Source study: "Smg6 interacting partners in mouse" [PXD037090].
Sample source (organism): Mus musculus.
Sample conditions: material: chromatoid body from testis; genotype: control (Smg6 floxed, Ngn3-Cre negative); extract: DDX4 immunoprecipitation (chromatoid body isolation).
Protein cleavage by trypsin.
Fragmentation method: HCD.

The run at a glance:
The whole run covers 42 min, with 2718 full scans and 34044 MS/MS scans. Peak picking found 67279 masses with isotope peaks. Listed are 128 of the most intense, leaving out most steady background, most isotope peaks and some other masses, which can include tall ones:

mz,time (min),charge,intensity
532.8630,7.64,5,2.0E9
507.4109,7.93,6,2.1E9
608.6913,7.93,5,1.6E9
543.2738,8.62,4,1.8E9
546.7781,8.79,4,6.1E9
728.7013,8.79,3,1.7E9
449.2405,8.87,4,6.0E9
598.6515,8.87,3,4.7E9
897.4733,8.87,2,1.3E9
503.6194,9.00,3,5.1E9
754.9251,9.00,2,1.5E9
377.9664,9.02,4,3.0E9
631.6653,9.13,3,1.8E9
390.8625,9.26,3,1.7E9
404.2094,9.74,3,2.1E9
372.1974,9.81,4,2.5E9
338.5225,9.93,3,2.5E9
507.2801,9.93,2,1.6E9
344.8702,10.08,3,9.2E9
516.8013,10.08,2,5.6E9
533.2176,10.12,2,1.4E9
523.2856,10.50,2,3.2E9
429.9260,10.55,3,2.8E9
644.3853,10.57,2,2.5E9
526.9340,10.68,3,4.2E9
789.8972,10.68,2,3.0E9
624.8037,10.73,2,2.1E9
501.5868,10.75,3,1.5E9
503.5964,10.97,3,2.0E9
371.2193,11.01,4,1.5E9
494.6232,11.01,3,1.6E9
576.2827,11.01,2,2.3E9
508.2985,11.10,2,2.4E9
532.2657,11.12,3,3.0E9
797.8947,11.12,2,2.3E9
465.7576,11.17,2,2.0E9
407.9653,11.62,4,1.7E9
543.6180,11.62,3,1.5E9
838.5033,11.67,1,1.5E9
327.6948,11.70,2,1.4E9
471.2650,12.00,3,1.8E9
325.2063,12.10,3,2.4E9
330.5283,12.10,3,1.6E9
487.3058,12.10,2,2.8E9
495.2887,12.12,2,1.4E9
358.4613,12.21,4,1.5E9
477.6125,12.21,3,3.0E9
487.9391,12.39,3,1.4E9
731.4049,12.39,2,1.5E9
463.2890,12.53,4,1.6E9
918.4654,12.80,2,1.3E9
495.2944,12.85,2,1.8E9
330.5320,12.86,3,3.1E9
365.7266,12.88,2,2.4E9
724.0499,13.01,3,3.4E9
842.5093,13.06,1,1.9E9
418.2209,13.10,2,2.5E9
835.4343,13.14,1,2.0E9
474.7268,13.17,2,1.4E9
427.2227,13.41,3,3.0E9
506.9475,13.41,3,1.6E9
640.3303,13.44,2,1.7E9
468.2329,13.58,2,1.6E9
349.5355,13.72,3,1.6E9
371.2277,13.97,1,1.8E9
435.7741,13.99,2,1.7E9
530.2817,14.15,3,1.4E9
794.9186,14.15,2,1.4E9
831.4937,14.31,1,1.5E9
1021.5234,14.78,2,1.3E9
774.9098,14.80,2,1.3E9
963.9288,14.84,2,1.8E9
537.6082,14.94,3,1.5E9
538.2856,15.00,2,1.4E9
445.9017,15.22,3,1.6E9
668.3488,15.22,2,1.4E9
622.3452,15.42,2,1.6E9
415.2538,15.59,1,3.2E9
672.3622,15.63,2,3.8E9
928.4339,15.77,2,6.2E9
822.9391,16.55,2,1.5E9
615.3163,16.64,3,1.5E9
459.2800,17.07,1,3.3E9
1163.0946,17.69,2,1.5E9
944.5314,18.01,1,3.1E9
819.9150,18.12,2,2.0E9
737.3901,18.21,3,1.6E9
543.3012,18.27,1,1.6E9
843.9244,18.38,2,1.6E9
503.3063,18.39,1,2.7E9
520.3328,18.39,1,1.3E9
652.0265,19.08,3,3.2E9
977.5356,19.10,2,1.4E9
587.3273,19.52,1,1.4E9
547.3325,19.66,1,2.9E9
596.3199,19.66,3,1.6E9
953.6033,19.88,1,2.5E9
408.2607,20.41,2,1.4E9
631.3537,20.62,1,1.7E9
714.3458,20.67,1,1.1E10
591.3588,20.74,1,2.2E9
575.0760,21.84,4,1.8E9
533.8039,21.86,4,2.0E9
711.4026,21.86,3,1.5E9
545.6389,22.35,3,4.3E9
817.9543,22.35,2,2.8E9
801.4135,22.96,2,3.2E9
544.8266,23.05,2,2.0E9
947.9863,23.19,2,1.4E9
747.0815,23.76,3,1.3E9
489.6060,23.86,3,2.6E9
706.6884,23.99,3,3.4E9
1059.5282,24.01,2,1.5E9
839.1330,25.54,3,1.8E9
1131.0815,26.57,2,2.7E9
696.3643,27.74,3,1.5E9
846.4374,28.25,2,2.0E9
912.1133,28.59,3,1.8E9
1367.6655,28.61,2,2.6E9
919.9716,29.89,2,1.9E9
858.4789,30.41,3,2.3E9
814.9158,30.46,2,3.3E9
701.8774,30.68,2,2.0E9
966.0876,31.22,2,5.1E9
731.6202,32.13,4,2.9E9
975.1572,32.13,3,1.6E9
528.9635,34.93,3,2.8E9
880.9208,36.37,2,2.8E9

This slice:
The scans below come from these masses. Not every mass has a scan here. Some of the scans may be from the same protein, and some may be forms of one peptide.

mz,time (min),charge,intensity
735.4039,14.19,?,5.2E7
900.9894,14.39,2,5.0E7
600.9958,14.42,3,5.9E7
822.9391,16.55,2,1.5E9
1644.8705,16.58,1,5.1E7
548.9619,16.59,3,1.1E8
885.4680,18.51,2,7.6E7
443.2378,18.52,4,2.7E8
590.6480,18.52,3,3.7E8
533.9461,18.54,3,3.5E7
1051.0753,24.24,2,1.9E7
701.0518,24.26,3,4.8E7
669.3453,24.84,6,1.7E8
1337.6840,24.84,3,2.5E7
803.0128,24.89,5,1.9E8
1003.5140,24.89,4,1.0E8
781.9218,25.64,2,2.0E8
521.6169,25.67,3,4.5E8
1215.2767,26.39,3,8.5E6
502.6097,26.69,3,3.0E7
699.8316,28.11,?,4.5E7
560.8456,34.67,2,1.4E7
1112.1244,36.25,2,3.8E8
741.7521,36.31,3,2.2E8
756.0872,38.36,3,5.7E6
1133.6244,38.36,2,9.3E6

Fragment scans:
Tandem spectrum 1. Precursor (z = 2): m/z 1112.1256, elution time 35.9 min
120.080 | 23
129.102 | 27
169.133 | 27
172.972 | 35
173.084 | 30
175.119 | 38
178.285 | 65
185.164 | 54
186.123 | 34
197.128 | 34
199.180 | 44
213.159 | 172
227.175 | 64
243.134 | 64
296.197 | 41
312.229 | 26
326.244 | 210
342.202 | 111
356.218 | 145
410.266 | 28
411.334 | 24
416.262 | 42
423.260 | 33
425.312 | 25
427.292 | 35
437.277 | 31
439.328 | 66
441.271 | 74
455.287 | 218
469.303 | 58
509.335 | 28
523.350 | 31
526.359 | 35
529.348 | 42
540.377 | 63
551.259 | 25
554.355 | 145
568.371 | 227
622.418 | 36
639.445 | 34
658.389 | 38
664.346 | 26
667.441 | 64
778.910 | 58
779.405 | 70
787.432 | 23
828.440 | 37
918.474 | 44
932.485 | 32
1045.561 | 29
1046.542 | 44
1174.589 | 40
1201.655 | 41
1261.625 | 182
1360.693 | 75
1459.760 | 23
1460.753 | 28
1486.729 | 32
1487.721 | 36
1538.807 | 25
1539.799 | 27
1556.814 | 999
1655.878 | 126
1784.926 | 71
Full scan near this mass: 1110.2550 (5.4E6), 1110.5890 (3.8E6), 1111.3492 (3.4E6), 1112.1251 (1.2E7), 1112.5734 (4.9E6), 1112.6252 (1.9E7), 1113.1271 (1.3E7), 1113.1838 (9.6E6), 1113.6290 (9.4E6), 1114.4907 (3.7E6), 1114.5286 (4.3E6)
Proposed peptides:
1) LVLLEVPVVSQQMEELGLAR, probability 99%
From: Tudor domain-containing protein 6 (Tdrd6, P61407)
Labelled peaks:
y14 1556.814
b5 568.371
VLLE internal 455.287
b3 326.244
y11 1261.625
b2 213.159
LLE internal 356.218
y15 1655.878
LEV internal 342.202
y12 1360.693
y16 1784.926
y14²⁺ iso1 779.405
b4 439.328
LE internal 243.134
LL internal 227.175
b6 667.441
a5 540.377
y14²⁺ 778.910
a2 185.164
LL-CO internal 199.180
y8 918.474
y4 416.262
y5 529.348
VPV internal 296.197
y10 1174.589
y6 658.389
y1 175.119
y15²⁺ 828.440
a6 639.445
VP internal 197.128
y13 iso1 1460.753
y14-NH3 1539.799
VP-CO internal 169.133
y14-H2O 1538.807
a4 411.334
y13 1459.760
y7 787.432

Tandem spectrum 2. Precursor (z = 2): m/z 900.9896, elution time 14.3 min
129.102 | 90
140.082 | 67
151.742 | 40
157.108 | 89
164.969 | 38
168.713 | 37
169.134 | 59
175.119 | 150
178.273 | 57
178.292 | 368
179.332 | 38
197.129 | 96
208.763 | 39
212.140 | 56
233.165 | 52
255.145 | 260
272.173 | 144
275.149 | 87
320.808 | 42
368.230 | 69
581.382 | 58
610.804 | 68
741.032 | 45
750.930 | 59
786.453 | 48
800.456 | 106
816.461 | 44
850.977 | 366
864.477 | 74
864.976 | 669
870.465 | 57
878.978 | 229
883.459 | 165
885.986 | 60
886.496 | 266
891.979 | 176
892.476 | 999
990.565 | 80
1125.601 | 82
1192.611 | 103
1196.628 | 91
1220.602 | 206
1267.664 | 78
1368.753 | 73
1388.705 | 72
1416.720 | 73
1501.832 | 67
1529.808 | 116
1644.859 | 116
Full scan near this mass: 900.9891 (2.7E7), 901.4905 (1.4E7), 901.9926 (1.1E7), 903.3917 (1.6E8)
Proposed peptides:
1) RYLTAAGQGSSGAPVLPR, probability 90%
From: Tudor domain-containing protein 6 (Tdrd6, P61407)
Labelled peaks:
prec-NH3²⁺ 892.476
y2-NH3 255.145
b13 1220.602
prec-H2O²⁺ 891.979
y1 175.119
y2 272.173
y17 1644.859
b16 1529.808
a13 1192.611
PV internal 197.129
y13 1196.628
y1-H2O 157.108
y12 1125.601
y14 1267.664
b15 1416.720
y3-NH3 368.230
b13²⁺ 610.804
PV-CO internal 169.134
y5 581.382

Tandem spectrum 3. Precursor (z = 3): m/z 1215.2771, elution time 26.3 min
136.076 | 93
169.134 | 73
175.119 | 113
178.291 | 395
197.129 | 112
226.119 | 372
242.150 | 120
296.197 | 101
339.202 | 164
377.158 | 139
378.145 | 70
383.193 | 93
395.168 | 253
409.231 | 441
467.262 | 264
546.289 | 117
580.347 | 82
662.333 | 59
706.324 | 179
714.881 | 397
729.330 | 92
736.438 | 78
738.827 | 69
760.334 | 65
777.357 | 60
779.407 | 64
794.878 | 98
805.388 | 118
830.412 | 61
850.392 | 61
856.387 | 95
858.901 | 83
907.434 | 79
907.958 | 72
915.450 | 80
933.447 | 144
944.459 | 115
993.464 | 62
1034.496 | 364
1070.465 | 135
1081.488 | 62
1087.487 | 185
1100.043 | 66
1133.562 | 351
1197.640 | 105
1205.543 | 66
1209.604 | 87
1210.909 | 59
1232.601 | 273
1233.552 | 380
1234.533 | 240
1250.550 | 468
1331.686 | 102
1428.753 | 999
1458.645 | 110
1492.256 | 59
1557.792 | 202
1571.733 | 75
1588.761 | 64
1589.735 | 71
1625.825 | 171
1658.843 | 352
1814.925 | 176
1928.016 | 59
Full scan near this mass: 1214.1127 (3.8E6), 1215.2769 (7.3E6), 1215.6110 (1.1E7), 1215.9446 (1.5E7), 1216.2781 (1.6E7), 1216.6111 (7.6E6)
Proposed peptides:
1) QEHPGLDYFYPQLQLGVTEPVVVTQVC(cam)HPHR, probability 99%
From: Tudor domain-containing protein 6 (Tdrd6, P61407)
Labelled peaks:
y12 1428.753
b10 1250.550
y3 409.231
y12²⁺ 714.881
PQ internal 226.119
y8 1034.496
y14 1658.843
y9 1133.562
PQLQ internal 467.262
b3 395.168
y13 1557.792
b9 1087.487
y5 706.324
y16 1814.925
PQL internal 339.202
y7 933.447
b3-H2O 377.158
b9-NH3 1070.465
QL internal 242.150
y6 805.388
y4 546.289
y1 175.119
PV internal 197.129
b12-NH3 1458.645
y21²⁺ 1197.640
y11 1331.686
PVV internal 296.197
b13²⁺ 794.878
imm. Y 136.076
PGLD internal 383.193
b12-H2O²⁺ 729.330
prec-NH3³⁺ 1209.604
b14²⁺ 858.901
PQLQL internal 580.347
b15²⁺ 915.450
b13-NH3 1571.733
PV-CO internal 169.134
b3-NH3 378.145
b7-NH3 760.334
b13 1588.761
y13²⁺ 779.407
b14-NH3²⁺ 850.392
b7 777.357
y17 1928.016
b6 662.333

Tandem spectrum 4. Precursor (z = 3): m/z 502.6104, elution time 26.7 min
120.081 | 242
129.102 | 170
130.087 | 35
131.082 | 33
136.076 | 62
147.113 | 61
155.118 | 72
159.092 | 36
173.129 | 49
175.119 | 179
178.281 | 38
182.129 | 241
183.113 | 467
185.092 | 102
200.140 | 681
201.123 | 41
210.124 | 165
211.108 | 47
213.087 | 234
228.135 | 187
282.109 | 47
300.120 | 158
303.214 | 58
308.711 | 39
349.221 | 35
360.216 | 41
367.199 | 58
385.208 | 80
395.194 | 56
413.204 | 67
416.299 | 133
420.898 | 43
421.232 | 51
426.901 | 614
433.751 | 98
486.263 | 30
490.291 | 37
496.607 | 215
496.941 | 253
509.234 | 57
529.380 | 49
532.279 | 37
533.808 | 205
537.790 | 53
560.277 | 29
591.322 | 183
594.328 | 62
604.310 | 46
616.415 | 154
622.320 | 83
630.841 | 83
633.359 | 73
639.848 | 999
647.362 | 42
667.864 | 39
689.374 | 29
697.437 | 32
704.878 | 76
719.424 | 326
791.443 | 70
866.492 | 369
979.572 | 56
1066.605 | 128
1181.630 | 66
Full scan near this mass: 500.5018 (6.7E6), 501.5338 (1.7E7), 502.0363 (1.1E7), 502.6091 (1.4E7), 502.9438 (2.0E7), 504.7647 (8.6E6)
Proposed peptides:
1) QVPDSLFCSLLKR, probability 99%
From: Tudor domain-containing protein 6 (Tdrd6, P61407)
Labelled peaks:
y11²⁺ 639.848
a2 200.140
y11³⁺ 426.901
SL-H2O internal 183.113
y7 866.492
y6 719.424
prec-H2O³⁺ iso1 496.941
imm. F 120.081
PD internal 213.087
prec-H2O³⁺ 496.607
y9²⁺ 533.808
b2 228.135
y10²⁺ 591.322
y1 175.119
b2-H2O 210.124
PDS internal 300.120
y5 616.415
y3 416.299
y9 1066.605
PD-CO internal 185.092
y7²⁺ 433.751
y11-H2O²⁺ 630.841
b6-H2O 622.320
PDSL internal 413.204
y10 1181.630
y2 303.214
b5-H2O 509.234
y8 979.572
SL-CO internal 173.129
y4 529.380
PDS-H2O internal 282.109
b2-NH3 211.108
SL internal 201.123
y6²⁺ 360.216
y5²⁺ 308.711
y8²⁺ 490.291

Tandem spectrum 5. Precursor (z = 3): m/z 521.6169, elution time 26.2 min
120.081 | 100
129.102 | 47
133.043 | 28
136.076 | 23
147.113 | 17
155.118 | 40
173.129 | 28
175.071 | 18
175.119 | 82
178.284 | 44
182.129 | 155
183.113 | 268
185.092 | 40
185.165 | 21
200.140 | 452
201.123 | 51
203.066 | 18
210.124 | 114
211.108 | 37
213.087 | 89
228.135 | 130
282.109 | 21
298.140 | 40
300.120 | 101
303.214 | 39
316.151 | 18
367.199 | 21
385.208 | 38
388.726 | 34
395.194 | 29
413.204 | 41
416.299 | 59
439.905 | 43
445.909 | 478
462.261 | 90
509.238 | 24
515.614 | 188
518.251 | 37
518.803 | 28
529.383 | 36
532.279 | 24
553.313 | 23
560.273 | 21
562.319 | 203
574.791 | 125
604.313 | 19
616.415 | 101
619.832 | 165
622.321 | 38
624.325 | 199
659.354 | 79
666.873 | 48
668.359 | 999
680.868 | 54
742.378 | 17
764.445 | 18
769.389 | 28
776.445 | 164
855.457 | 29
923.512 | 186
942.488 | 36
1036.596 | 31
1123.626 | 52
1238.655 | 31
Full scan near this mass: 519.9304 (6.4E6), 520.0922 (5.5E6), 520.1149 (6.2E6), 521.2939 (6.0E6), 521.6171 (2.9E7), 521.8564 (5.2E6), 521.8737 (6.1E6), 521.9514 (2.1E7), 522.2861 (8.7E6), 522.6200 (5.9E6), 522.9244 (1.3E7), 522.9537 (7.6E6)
Relative to scan 4, this peptide measures about 57.02 Da heavier. Recurring here: scan 4's b2, y1, y2, y3, y4 and y5. Moved by the same mass, divided by the ion's charge: scan 4's y6 to 776.445, y6²⁺ to 388.726, y7 to 923.512, y7²⁺ to 462.261, y8 to 1036.596.
Proposed peptides:
1) QVPDSLFC(cam)SLLKR, probability 99%
From: Tudor domain-containing protein 6 (Tdrd6, P61407)
Labelled peaks:
y11²⁺ 668.359
y11³⁺ 445.909
a2 200.140
SL-H2O internal 183.113
y9²⁺ 562.319
prec-H2O³⁺ 515.614
y7 923.512
y10²⁺ 619.832
y6 776.445
b2 228.135
b2-H2O 210.124
PDS internal 300.120
y5 616.415
imm. F 120.081
y7²⁺ 462.261
PD internal 213.087
y1 175.119
y11-H2O²⁺ 659.354
y3 416.299
y9 1123.626
SL internal 201.123
PDSL internal 413.204
PD-CO internal 185.092
DSL-H2O internal 298.140
y2 303.214
b6-H2O 622.321
b2-NH3 211.108
y4 529.383
y6²⁺ 388.726
y8 1036.596
y10 1238.655
SL-CO internal 173.129
imm. C(cam) 133.043
b7-H2O 769.389
y8²⁺ 518.803
b5-H2O 509.238
y9-H2O²⁺ 553.313
PDS-H2O internal 282.109
PDSLF internal 560.273
DS-CO internal 175.071
DS internal 203.066
DSL internal 316.151

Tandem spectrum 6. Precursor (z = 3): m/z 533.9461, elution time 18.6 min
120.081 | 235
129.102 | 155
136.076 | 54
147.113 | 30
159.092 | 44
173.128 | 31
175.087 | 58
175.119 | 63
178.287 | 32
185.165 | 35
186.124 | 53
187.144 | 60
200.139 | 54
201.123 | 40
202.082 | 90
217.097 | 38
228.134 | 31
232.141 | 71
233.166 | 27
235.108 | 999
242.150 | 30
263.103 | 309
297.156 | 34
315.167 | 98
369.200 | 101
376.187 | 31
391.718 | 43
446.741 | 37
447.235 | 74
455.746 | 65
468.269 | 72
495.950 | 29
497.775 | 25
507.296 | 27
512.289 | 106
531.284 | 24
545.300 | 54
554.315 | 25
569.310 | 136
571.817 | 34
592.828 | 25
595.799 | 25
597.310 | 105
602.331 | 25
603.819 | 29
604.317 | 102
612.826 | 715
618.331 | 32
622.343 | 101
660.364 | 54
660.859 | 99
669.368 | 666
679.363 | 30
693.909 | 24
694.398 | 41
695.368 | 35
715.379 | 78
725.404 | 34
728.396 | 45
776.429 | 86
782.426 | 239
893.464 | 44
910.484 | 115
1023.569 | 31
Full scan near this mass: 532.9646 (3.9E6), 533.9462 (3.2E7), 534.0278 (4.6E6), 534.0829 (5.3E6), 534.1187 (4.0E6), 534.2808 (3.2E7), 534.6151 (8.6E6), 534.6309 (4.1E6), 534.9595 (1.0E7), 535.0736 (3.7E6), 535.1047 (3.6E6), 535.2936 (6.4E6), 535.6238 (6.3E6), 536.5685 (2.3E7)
Proposed peptides:
1) DFLSNLQGKEVHGR, probability 99%
From: Tudor domain-containing protein 6 (Tdrd6, P61407)
Labelled peaks:
a2 235.108
y11²⁺ 612.826
y12²⁺ 669.368
b2 263.103
y7 782.426
imm. F 120.081
y10²⁺ 569.310
y8 910.484
y9²⁺ 512.289
y5 597.310
y11-NH3²⁺ 604.317
y3 369.200
y12-NH3²⁺ 660.859
LSN internal 315.167
SN internal 202.082
y8-NH3²⁺ 447.235
y4 468.269
y2 232.141
y8²⁺ 455.746
y1 175.119
NL-CO internal 200.139
y12-H2O²⁺ 660.364
GK internal 186.124
y8-NH3 893.464
y7²⁺ 391.718
LS internal 201.123
y8-H2O²⁺ 446.741
y6 725.404
LSN-H2O internal 297.156
b3 376.187
NL internal 228.134
y9 1023.569
LS-CO internal 173.128
LQ internal 242.150
y11-H2O²⁺ 603.819

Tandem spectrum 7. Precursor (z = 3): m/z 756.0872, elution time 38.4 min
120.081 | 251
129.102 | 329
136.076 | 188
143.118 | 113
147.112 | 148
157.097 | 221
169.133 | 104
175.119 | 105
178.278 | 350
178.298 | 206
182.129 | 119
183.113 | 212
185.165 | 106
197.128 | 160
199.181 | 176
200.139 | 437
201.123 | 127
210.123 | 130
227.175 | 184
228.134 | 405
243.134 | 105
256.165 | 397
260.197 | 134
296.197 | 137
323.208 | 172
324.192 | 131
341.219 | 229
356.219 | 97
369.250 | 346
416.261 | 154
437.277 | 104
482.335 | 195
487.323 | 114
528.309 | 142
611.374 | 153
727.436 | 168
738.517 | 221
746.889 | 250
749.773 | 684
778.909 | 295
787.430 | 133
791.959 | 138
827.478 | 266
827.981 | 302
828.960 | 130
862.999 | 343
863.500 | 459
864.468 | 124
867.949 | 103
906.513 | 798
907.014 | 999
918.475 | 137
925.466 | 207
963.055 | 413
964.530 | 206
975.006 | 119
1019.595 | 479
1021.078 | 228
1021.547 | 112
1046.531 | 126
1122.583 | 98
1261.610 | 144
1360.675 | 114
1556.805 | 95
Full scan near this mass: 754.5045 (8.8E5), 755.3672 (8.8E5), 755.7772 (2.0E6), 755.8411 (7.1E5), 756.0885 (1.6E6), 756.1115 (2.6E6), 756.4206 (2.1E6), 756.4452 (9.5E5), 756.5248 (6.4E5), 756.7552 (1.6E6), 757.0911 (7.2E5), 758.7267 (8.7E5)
Against scan 1, the neutral mass is about 43.00 Da heavier. Recurring here: scan 1's y1, y4, y7, y8, y11, y12, y14 and y14²⁺. Moved by the same mass: that scan's b2 to 256.165, b3 to 369.250, b4 to 482.335, b5 to 611.374.
Proposed peptides:
1) (carb)-LVLLEVPVVSQQMEELGLAR, probability 90%
From: Tudor domain-containing protein 6 (Tdrd6, P61407)
Labelled peaks:
b2 256.165
b3 369.250
a1 129.102
y14²⁺ 778.909
b1 157.097
b4 482.335
y4 416.261
b5 611.374
y11 1261.610
VPV internal 296.197
y8 918.475
y7 787.430
y9 1046.531
y12 1360.675
y1 175.119
LLE internal 356.219
y14 1556.805

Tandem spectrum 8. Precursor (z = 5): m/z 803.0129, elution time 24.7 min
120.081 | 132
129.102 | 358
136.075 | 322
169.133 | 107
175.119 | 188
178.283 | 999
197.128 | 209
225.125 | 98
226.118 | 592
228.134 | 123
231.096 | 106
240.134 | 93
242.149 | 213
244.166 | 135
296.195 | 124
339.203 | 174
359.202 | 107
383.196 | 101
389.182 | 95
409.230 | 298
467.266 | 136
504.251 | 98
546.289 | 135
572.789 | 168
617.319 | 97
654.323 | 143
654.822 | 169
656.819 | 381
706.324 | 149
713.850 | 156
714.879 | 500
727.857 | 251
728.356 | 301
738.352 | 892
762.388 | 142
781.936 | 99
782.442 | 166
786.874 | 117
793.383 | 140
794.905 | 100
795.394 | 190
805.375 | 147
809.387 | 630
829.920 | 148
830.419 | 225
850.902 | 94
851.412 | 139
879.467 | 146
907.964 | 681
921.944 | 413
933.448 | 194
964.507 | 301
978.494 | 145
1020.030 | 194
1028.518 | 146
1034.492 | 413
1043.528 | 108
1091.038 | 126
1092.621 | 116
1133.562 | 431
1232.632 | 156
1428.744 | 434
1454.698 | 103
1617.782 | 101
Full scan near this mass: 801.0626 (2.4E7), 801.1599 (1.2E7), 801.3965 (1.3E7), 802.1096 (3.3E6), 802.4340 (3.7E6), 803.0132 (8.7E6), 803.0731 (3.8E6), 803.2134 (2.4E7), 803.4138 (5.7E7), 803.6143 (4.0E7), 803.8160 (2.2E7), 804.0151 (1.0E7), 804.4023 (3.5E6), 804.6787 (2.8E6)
Relative to scan 3, the neutral mass is about 367.22 Da heavier. Recurring here: scan 3's y3, y4, y5, y7, y8, y9, y12 and y12²⁺. Shifted by that mass, divided by the ion's charge: scan 3's b3 to 762.388 (b7 here), b9 to 1454.698 (b13 here), b10 to 1617.782 (b14 here), b13²⁺ to 978.494 (b17²⁺ here).
Proposed peptides:
1) AAPKQEHPGLDYFYPQLQLGVTEPVVVTQVC(cam)HPHR, probability 99%
From: Tudor domain-containing protein 6 (Tdrd6, P61407)
Labelled peaks:
y16²⁺ 907.964
b14²⁺ 809.387
PQ internal 226.118
y12²⁺ 714.879
y12 1428.744
y9 1133.562
b16²⁺ 921.944
y8 1034.492
imm. Y 136.075
b13²⁺ iso1 728.356
y17²⁺ 964.507
y3 409.230
b13²⁺ 727.857
y14²⁺ iso1 830.419
QL internal 242.149
PV internal 197.128
y18-NH3²⁺ 1020.030
y7 933.448
y1 175.119
PQL internal 339.203
b12²⁺ iso1 654.822
b11²⁺ 572.789
y10 1232.632
y5 706.324
y14²⁺ 829.920
y15²⁺ 879.467
b17²⁺ 978.494
b12²⁺ 654.323
b7 762.388
y4 546.289
imm. F 120.081
PVV internal 296.195
QV internal 228.134
PV-CO internal 169.133
TE internal 231.096
b13 1454.698
b14 1617.782
YPQ internal 389.182
b3 240.134

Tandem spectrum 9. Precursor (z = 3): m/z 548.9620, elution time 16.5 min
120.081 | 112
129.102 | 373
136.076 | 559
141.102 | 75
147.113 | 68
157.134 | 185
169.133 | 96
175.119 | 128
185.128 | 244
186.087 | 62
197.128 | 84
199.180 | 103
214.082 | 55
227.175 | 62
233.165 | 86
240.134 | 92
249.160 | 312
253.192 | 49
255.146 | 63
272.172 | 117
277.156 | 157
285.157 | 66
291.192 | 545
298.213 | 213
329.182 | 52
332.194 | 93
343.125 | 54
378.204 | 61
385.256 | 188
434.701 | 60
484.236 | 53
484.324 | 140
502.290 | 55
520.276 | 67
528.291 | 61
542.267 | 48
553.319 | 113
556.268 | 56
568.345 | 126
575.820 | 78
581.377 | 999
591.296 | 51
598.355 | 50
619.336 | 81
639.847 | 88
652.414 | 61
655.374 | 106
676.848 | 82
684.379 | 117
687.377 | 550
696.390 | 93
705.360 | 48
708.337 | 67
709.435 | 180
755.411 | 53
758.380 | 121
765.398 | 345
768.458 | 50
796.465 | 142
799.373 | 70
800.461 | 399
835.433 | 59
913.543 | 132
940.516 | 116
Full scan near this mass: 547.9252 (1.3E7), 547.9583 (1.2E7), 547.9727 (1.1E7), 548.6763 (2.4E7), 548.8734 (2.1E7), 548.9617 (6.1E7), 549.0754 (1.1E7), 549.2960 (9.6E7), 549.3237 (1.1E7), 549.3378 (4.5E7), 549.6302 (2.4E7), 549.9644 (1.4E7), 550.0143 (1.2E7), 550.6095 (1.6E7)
Relative to scan 2, the neutral mass is about 156.10 Da lighter. The peaks in common include scan 2's y1, y2 and y5.
Proposed peptides:
1) YLTAAGQGSSGAPVLPR, probability 99%
From: Tudor domain-containing protein 6 (Tdrd6, P61407)
Labelled peaks:
y5 581.377
imm. Y 136.076
y5²⁺ 291.192
a2 249.160
y3 385.256
y7 709.435
b2 277.156
y8 796.465
y4 484.324
y1 175.119
y2 272.172
y10 940.516
PV-CO internal 169.133
PV internal 197.128
b5 520.276
y2-NH3 255.146
GQ internal 186.087
b3 378.204
y6 652.414
b7 705.360
Apparently also in the isolation window: ALILGQAVNAK, charge 2, m/z 549.34; its peaks: y1 147.113, b2 185.128, b3 298.213, y3 332.194, y7 687.377, y8 800.461, y9 913.543

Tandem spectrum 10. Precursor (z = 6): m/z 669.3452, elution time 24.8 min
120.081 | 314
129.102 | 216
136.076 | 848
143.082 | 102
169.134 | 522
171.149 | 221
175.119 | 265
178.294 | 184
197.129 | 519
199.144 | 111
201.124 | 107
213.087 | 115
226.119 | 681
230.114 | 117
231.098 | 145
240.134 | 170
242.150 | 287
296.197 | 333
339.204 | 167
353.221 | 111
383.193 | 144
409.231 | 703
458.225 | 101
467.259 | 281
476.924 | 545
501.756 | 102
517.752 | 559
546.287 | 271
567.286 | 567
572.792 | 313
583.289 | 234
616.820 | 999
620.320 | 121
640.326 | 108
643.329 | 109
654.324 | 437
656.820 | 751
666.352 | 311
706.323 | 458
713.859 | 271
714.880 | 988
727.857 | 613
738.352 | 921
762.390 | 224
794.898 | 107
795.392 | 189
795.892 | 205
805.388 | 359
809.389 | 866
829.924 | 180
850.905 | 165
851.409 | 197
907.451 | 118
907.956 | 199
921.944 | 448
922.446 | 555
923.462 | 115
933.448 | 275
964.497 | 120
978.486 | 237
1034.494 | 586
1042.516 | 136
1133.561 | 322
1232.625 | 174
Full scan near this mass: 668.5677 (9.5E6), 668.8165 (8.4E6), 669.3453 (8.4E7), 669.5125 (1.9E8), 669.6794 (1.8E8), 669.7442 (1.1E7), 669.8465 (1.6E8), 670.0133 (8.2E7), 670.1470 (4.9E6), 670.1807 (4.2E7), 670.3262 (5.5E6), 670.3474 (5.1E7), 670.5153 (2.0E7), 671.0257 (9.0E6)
The same neutral mass as scan 8, at another charge and at about the same time. Shared peaks include that scan's y4, y5, y7, y8, y9, y10, y12²⁺ and y14²⁺.
Proposed peptides:
1) AAPKQEHPGLDYFYPQLQLGVTEPVVVTQVC(cam)HPHR, probability 99%
From: Tudor domain-containing protein 6 (Tdrd6, P61407)
Labelled peaks:
y10²⁺ 616.820
y12²⁺ 714.880
b14²⁺ 809.389
imm. Y 136.076
y3 409.231
PQ internal 226.119
b13²⁺ 727.857
y8 1034.494
y9²⁺ 567.286
y8²⁺ 517.752
b16²⁺ iso1 922.446
y12³⁺ 476.924
PV-CO internal 169.134
PV internal 197.129
y5 706.323
b16²⁺ 921.944
b12²⁺ 654.324
y6 805.388
PVV internal 296.197
y9 1133.561
imm. F 120.081
b11²⁺ 572.792
y11²⁺ 666.352
QL internal 242.150
PQLQ internal 467.259
y7 933.448
y4 546.287
y1 175.119
b17²⁺ 978.486
b7 762.390
VV-CO internal 171.149
y14²⁺ 829.924
y10 1232.625
b3 240.134
PQL internal 339.204
TE internal 231.098
PGLD internal 383.193
b18²⁺ 1042.516
TQ internal 230.114
TE-H2O internal 213.087
VV internal 199.144
VT internal 201.124
b2 143.082

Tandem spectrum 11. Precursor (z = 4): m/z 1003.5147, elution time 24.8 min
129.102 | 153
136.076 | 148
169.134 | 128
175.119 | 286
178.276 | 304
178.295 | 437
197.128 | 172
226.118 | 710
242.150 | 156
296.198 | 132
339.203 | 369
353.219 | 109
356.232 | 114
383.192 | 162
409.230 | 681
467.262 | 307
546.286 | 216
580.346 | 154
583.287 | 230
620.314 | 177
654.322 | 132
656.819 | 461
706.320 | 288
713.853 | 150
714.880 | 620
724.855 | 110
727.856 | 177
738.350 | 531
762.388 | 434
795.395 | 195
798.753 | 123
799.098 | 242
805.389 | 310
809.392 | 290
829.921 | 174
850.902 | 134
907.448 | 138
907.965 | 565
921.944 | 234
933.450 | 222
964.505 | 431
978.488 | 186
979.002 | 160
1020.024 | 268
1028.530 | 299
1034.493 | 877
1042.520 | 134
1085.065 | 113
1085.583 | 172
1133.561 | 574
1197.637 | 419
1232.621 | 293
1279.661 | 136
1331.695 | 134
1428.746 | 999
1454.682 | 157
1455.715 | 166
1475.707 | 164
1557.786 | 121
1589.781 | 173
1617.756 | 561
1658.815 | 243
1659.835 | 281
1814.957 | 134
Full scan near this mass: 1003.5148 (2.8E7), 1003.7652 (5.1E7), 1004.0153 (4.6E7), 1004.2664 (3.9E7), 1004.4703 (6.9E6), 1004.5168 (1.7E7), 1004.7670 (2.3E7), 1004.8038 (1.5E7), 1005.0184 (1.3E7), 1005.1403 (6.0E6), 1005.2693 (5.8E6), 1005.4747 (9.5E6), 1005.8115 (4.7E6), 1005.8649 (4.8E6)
The same neutral mass as scan 8, at another charge and at about the same time. The peaks in common include scan 8's y8, y9, y10, y12, y12²⁺, y14²⁺, y16²⁺ and y17²⁺.
Proposed peptides:
1) AAPKQEHPGLDYFYPQLQLGVTEPVVVTQVC(cam)HPHR, probability 99%
From: Tudor domain-containing protein 6 (Tdrd6, P61407)
Labelled peaks:
y12 1428.746
y8 1034.493
PQ internal 226.118
y3 409.230
y12²⁺ 714.880
y9 1133.561
y16²⁺ 907.965
b14 1617.756
b7 762.388
y17²⁺ 964.505
y21²⁺ 1197.637
PQL internal 339.203
y6 805.389
PQLQ internal 467.262
y18²⁺ 1028.530
y10 1232.621
b14²⁺ 809.392
y5 706.320
y1 175.119
y18-NH3²⁺ 1020.024
y14 1658.815
b16²⁺ 921.944
y7 933.450
y4 546.286
b17²⁺ 978.488
PKQEH internal 620.314
b13²⁺ 727.856
y14²⁺ 829.921
a14 1589.781
PV internal 197.128
PGLD internal 383.192
b13 1454.682
QL internal 242.150
PQLQL internal 580.346
imm. Y 136.076
b34³⁺ 1279.661
y16 1814.957
y11 1331.695
b18²⁺ 1042.520
b12²⁺ 654.322
PVV internal 296.198
PV-CO internal 169.134
y21³⁺ 798.753
y13 1557.786
y19²⁺ 1085.065

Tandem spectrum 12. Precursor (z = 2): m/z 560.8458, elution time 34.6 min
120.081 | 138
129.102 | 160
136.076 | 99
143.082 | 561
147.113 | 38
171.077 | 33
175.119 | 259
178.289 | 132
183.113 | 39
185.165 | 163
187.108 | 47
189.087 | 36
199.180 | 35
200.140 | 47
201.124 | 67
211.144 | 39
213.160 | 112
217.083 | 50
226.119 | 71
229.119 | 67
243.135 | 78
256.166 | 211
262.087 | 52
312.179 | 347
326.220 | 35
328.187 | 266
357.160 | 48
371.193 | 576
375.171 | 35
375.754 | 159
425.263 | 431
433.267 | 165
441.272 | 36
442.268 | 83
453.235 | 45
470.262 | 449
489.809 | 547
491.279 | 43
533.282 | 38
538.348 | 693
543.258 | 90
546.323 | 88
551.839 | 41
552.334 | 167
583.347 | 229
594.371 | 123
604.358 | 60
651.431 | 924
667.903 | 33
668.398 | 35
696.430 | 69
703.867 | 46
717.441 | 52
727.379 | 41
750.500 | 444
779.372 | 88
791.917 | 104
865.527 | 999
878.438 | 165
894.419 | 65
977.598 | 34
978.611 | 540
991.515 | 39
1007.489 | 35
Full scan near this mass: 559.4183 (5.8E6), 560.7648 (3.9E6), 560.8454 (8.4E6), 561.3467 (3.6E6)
Proposed peptides:
1) (carb)-VLDVLLLHR, probability 90%
From: Tudor domain-containing protein 6 (Tdrd6, P61407)
Labelled peaks:
y7 865.527
y5 651.431
y4 538.348
b3 371.193
b1 143.082
y8²⁺ 489.809
y8 978.611
b4 470.262
y6 750.500
y3 425.263
y2 312.179
LDV internal 328.187
y1 175.119
b5 583.347
b2 256.166
prec-NH3²⁺ 552.334
y7²⁺ 433.267
VL-CO internal 185.165
y6²⁺ 375.754
VL internal 213.160
a4 442.268
b6 696.430
LD-CO internal 201.124
LD internal 229.119
prec-H2O²⁺ 551.839
LDVL internal 441.272
y5²⁺ 326.220

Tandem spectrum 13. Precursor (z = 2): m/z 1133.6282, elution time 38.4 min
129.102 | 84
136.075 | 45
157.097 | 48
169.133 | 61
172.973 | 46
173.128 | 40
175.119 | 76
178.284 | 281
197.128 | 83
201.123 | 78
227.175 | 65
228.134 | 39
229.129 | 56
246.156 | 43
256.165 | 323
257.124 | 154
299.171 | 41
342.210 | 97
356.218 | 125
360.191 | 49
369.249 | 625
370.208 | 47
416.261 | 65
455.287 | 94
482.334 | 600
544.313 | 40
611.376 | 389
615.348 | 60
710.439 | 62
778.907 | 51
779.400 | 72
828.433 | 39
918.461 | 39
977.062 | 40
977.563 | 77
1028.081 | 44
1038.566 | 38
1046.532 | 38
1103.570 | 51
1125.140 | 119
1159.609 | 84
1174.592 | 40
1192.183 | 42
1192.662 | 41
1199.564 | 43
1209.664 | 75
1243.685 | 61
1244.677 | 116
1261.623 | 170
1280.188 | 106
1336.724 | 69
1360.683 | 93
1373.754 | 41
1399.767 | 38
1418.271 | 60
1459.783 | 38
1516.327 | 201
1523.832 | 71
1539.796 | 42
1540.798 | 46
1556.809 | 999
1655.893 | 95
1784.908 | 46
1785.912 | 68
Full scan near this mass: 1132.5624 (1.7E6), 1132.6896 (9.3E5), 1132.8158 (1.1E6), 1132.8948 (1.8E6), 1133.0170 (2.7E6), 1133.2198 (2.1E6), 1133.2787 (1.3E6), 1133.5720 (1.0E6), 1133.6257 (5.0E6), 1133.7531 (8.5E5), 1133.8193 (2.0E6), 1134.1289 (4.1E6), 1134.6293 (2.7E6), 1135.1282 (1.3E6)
The same neutral mass as scan 7, in a different charge state and at about the same time. Recurring here: that scan's y1, y4, y8, y9, y11, y12, y14 and y14²⁺.
Proposed peptides:
1) (carb)-LVLLEVPVVSQQMEELGLAR, probability 90%
From: Tudor domain-containing protein 6 (Tdrd6, P61407)
Labelled peaks:
y14 1556.809
b3 369.249
b4 482.334
b5 611.376
b2 256.165
y11 1261.623
QQ internal 257.124
LLE internal 356.218
y3-NH3 342.210
y15 1655.893
VLLE internal 455.287
y12 1360.683
a1 129.102
VP internal 197.128
y1 175.119
y16 iso1 1785.912
y4 416.261
LL internal 227.175
b6 710.439
VP-CO internal 169.133
y2-NH3 229.129
y14²⁺ 778.907
b1 157.097
y14-NH3 iso1 1540.798
y16 1784.908
y2 246.156
y14-NH3 1539.796
y10 1174.592
y15²⁺ 828.433
y8 918.461
y9 1046.532

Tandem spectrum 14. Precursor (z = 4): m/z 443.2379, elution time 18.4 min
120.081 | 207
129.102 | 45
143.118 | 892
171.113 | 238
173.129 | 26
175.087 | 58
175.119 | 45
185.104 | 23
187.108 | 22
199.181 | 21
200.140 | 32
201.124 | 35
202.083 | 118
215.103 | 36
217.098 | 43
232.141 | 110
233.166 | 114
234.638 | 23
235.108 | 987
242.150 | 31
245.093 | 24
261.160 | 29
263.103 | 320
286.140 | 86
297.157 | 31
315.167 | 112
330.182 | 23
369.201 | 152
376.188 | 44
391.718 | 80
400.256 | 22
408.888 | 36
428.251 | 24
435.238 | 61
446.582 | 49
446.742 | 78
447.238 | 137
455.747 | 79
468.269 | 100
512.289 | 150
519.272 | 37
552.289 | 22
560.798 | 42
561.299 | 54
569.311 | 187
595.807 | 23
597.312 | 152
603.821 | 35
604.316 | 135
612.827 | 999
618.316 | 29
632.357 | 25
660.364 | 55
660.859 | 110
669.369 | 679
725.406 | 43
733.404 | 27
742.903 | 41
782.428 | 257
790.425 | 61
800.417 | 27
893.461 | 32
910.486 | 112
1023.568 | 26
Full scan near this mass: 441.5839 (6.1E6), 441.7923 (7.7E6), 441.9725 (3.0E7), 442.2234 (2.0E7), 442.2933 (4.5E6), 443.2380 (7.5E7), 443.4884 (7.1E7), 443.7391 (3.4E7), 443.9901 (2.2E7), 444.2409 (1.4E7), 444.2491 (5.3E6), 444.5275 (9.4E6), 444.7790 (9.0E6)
Compared with scan 6, the neutral mass is about 170.11 Da heavier. The two peak together, so the shorter may have broken off the longer in the ion source. Recurring here: scan 6's y7²⁺, y8, y8²⁺, y9, y9²⁺, y10²⁺, y11²⁺ and y12²⁺.
Proposed peptides:
1) AVDFLSNLQGKEVHGR, probability 99%
From: Tudor domain-containing protein 6 (Tdrd6, P61407)
Labelled peaks:
y11²⁺ 612.827
DF-CO internal 235.108
a2 143.118
y12²⁺ 669.369
DF internal 263.103
y7 782.428
b2 171.113
imm. F 120.081
y10²⁺ 569.311
y3 369.201
y5 597.312
y9²⁺ 512.289
y8-NH3²⁺ 447.238
y11-NH3²⁺ 604.316
SN internal 202.083
FL-CO internal 233.166
LSN internal 315.167
y8 910.486
y2 232.141
y12-NH3²⁺ 660.859
y4 468.269
b3 286.140
y7²⁺ 391.718
y8²⁺ 455.747
y8-H2O²⁺ 446.742
y12-H2O²⁺ 660.364
y10-NH3²⁺ iso1 561.299
y12³⁺ 446.582
y1 175.119
DFL internal 376.188
y6 725.406
y10-NH3²⁺ 560.798
y13²⁺ 742.903
VD internal 215.103
y11³⁺ 408.888
LS internal 201.124
y11-H2O²⁺ 603.821
y8-NH3 893.461
LQ internal 242.150
LSN-H2O internal 297.157
FL internal 261.160
y14²⁺ 800.417
y9 1023.568
LS-CO internal 173.129
LSNL internal 428.251
y4²⁺ 234.638
y3²⁺ 185.104
VD-CO internal 187.108

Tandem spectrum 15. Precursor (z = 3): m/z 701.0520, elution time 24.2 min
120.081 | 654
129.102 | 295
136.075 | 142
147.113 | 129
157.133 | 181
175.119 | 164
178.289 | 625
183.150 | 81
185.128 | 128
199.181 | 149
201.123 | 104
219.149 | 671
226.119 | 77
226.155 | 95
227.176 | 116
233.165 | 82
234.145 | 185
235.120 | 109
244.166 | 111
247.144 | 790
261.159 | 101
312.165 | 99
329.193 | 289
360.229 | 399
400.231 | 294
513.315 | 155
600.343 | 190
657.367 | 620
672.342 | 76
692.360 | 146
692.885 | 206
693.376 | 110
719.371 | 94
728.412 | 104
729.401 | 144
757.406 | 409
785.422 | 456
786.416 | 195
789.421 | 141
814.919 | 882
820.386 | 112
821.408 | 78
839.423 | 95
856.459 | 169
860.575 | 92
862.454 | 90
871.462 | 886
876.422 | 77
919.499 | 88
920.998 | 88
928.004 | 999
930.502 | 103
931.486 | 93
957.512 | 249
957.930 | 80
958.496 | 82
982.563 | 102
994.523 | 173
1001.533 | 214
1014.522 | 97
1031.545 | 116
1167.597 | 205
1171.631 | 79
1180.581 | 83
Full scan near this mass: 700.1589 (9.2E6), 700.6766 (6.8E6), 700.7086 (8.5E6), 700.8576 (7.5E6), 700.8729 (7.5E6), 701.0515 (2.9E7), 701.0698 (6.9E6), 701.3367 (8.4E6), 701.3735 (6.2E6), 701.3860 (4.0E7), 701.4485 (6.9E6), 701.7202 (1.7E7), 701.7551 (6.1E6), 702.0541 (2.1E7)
Proposed peptides:
1) VFLLDEGRTITAGAGSLAPGR, probability 99%
From: Tudor domain-containing protein 6 (Tdrd6, P61407)
Labelled peaks:
y19²⁺ 928.004
y18²⁺ 871.462
y17²⁺ 814.919
b2 247.144
a2 219.149
imm. F 120.081
y7 657.367
y9 785.422
y16²⁺ 757.406
b3 360.229
y4 400.231
y3 329.193
y11 957.512
y20²⁺ 1001.533
y15²⁺ 692.885
b16-NH3²⁺ 786.416
y6 600.343
LA-CO internal 157.133
y10 856.459
y1 175.119
y5 513.315
LL-CO internal 199.181
LA internal 185.128
b9 1031.545
LL internal 227.176
y8 728.412
SL internal 201.123
b8 930.502
FL internal 261.159
y3-NH3 312.165
b9-NH3 1014.522
y18-H2O²⁺ 862.454
y19-NH3²⁺ 919.499
FL-CO internal 233.165
y13 1171.631
APG internal 226.119

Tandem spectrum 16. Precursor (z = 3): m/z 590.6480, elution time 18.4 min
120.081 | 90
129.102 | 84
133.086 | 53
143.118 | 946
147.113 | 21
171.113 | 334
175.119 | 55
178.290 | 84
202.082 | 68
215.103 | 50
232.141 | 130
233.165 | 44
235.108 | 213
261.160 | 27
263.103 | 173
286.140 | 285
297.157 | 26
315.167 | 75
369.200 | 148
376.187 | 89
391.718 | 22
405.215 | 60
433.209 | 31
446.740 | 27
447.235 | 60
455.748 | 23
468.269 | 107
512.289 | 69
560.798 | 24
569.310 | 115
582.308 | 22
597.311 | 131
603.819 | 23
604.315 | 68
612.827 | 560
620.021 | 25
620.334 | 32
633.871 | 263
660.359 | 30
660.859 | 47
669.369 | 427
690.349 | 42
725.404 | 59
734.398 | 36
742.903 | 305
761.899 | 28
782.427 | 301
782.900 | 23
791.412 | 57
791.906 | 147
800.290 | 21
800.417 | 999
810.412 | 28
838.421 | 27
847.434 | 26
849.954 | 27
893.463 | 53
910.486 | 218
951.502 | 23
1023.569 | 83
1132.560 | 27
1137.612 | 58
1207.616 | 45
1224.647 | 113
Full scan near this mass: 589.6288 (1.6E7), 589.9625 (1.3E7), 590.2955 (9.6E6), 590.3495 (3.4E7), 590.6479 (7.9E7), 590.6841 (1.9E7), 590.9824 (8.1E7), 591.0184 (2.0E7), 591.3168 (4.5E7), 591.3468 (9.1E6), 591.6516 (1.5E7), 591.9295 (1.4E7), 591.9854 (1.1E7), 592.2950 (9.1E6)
Same neutral mass as scan 14, at another charge and at about the same time. Recurring here: scan 14's y8²⁺, y9, y9²⁺, y10²⁺, y11²⁺, y12²⁺, y13²⁺ and y14²⁺.
Proposed peptides:
1) AVDFLSNLQGKEVHGR, probability 99%
From: Tudor domain-containing protein 6 (Tdrd6, P61407)
Labelled peaks:
y14²⁺ 800.417
a2 143.118
y11²⁺ 612.827
y12²⁺ 669.369
b2 171.113
y13²⁺ 742.903
y7 782.427
b3 286.140
y8 910.486
DF-CO internal 235.108
DF internal 263.103
y3 369.200
y14-NH3²⁺ 791.906
y5 597.311
y2 232.141
y10²⁺ 569.310
y11 1224.647
y4 468.269
imm. F 120.081
DFL internal 376.187
y9 1023.569
LSN internal 315.167
y9²⁺ 512.289
SN internal 202.082
y11-NH3²⁺ 604.315
a4 405.215
y8-NH3²⁺ 447.235
y6 725.404
y10 1137.612
y14-H2O²⁺ 791.412
y1 175.119
y8-NH3 893.463
VD internal 215.103
y12-NH3²⁺ 660.859
y11-NH3 1207.616
FL-CO internal 233.165
b4 433.209
y12-H2O²⁺ 660.359
FL internal 261.160
y8-H2O²⁺ 446.740
y15²⁺ 849.954
LSN-H2O internal 297.157
y10-NH3²⁺ 560.798
y8²⁺ 455.748
y11-H2O²⁺ 603.819
y7²⁺ 391.718

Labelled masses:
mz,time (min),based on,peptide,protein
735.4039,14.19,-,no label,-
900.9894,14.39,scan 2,RYLTAAGQGSSGAPVLPR,Tdrd6
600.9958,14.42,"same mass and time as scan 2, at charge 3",RYLTAAGQGSSGAPVLPR,Tdrd6
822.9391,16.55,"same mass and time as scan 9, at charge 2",YLTAAGQGSSGAPVLPR,Tdrd6
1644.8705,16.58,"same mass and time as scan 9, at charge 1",YLTAAGQGSSGAPVLPR,Tdrd6
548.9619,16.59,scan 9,YLTAAGQGSSGAPVLPR,Tdrd6
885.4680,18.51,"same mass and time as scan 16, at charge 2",AVDFLSNLQGKEVHGR,Tdrd6
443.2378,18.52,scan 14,AVDFLSNLQGKEVHGR,Tdrd6
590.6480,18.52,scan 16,AVDFLSNLQGKEVHGR,Tdrd6
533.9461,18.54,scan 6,DFLSNLQGKEVHGR,Tdrd6
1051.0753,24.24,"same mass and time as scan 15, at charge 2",VFLLDEGRTITAGAGSLAPGR,Tdrd6
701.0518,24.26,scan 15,VFLLDEGRTITAGAGSLAPGR,Tdrd6
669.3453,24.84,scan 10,AAPKQEHPGLDYFYPQLQLGVTEPVVVTQVC(cam)HPHR,Tdrd6
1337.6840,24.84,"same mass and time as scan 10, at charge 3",AAPKQEHPGLDYFYPQLQLGVTEPVVVTQVC(cam)HPHR,Tdrd6
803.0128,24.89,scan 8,AAPKQEHPGLDYFYPQLQLGVTEPVVVTQVC(cam)HPHR,Tdrd6
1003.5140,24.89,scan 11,AAPKQEHPGLDYFYPQLQLGVTEPVVVTQVC(cam)HPHR,Tdrd6
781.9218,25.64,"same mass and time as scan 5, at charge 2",QVPDSLFC(cam)SLLKR,Tdrd6
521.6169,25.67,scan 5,QVPDSLFC(cam)SLLKR,Tdrd6
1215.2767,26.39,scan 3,QEHPGLDYFYPQLQLGVTEPVVVTQVC(cam)HPHR,Tdrd6
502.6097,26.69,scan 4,QVPDSLFCSLLKR,Tdrd6
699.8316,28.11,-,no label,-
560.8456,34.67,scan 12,(carb)-VLDVLLLHR,Tdrd6
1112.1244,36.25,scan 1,LVLLEVPVVSQQMEELGLAR,Tdrd6
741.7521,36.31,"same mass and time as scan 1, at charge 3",LVLLEVPVVSQQMEELGLAR,Tdrd6
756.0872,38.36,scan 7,(carb)-LVLLEVPVVSQQMEELGLAR,Tdrd6
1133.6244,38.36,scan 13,(carb)-LVLLEVPVVSQQMEELGLAR,Tdrd6

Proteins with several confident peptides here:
- Scans 1, 2, 3, 4, 5, 6, 7, 8, 9, 10, 11, 12, 13, 14, 15 and 16: 10 peptides of Tudor domain-containing protein 6 (Tdrd6, P61407). These scans cover residues 96-116 and 154-263 of its 2134 residues.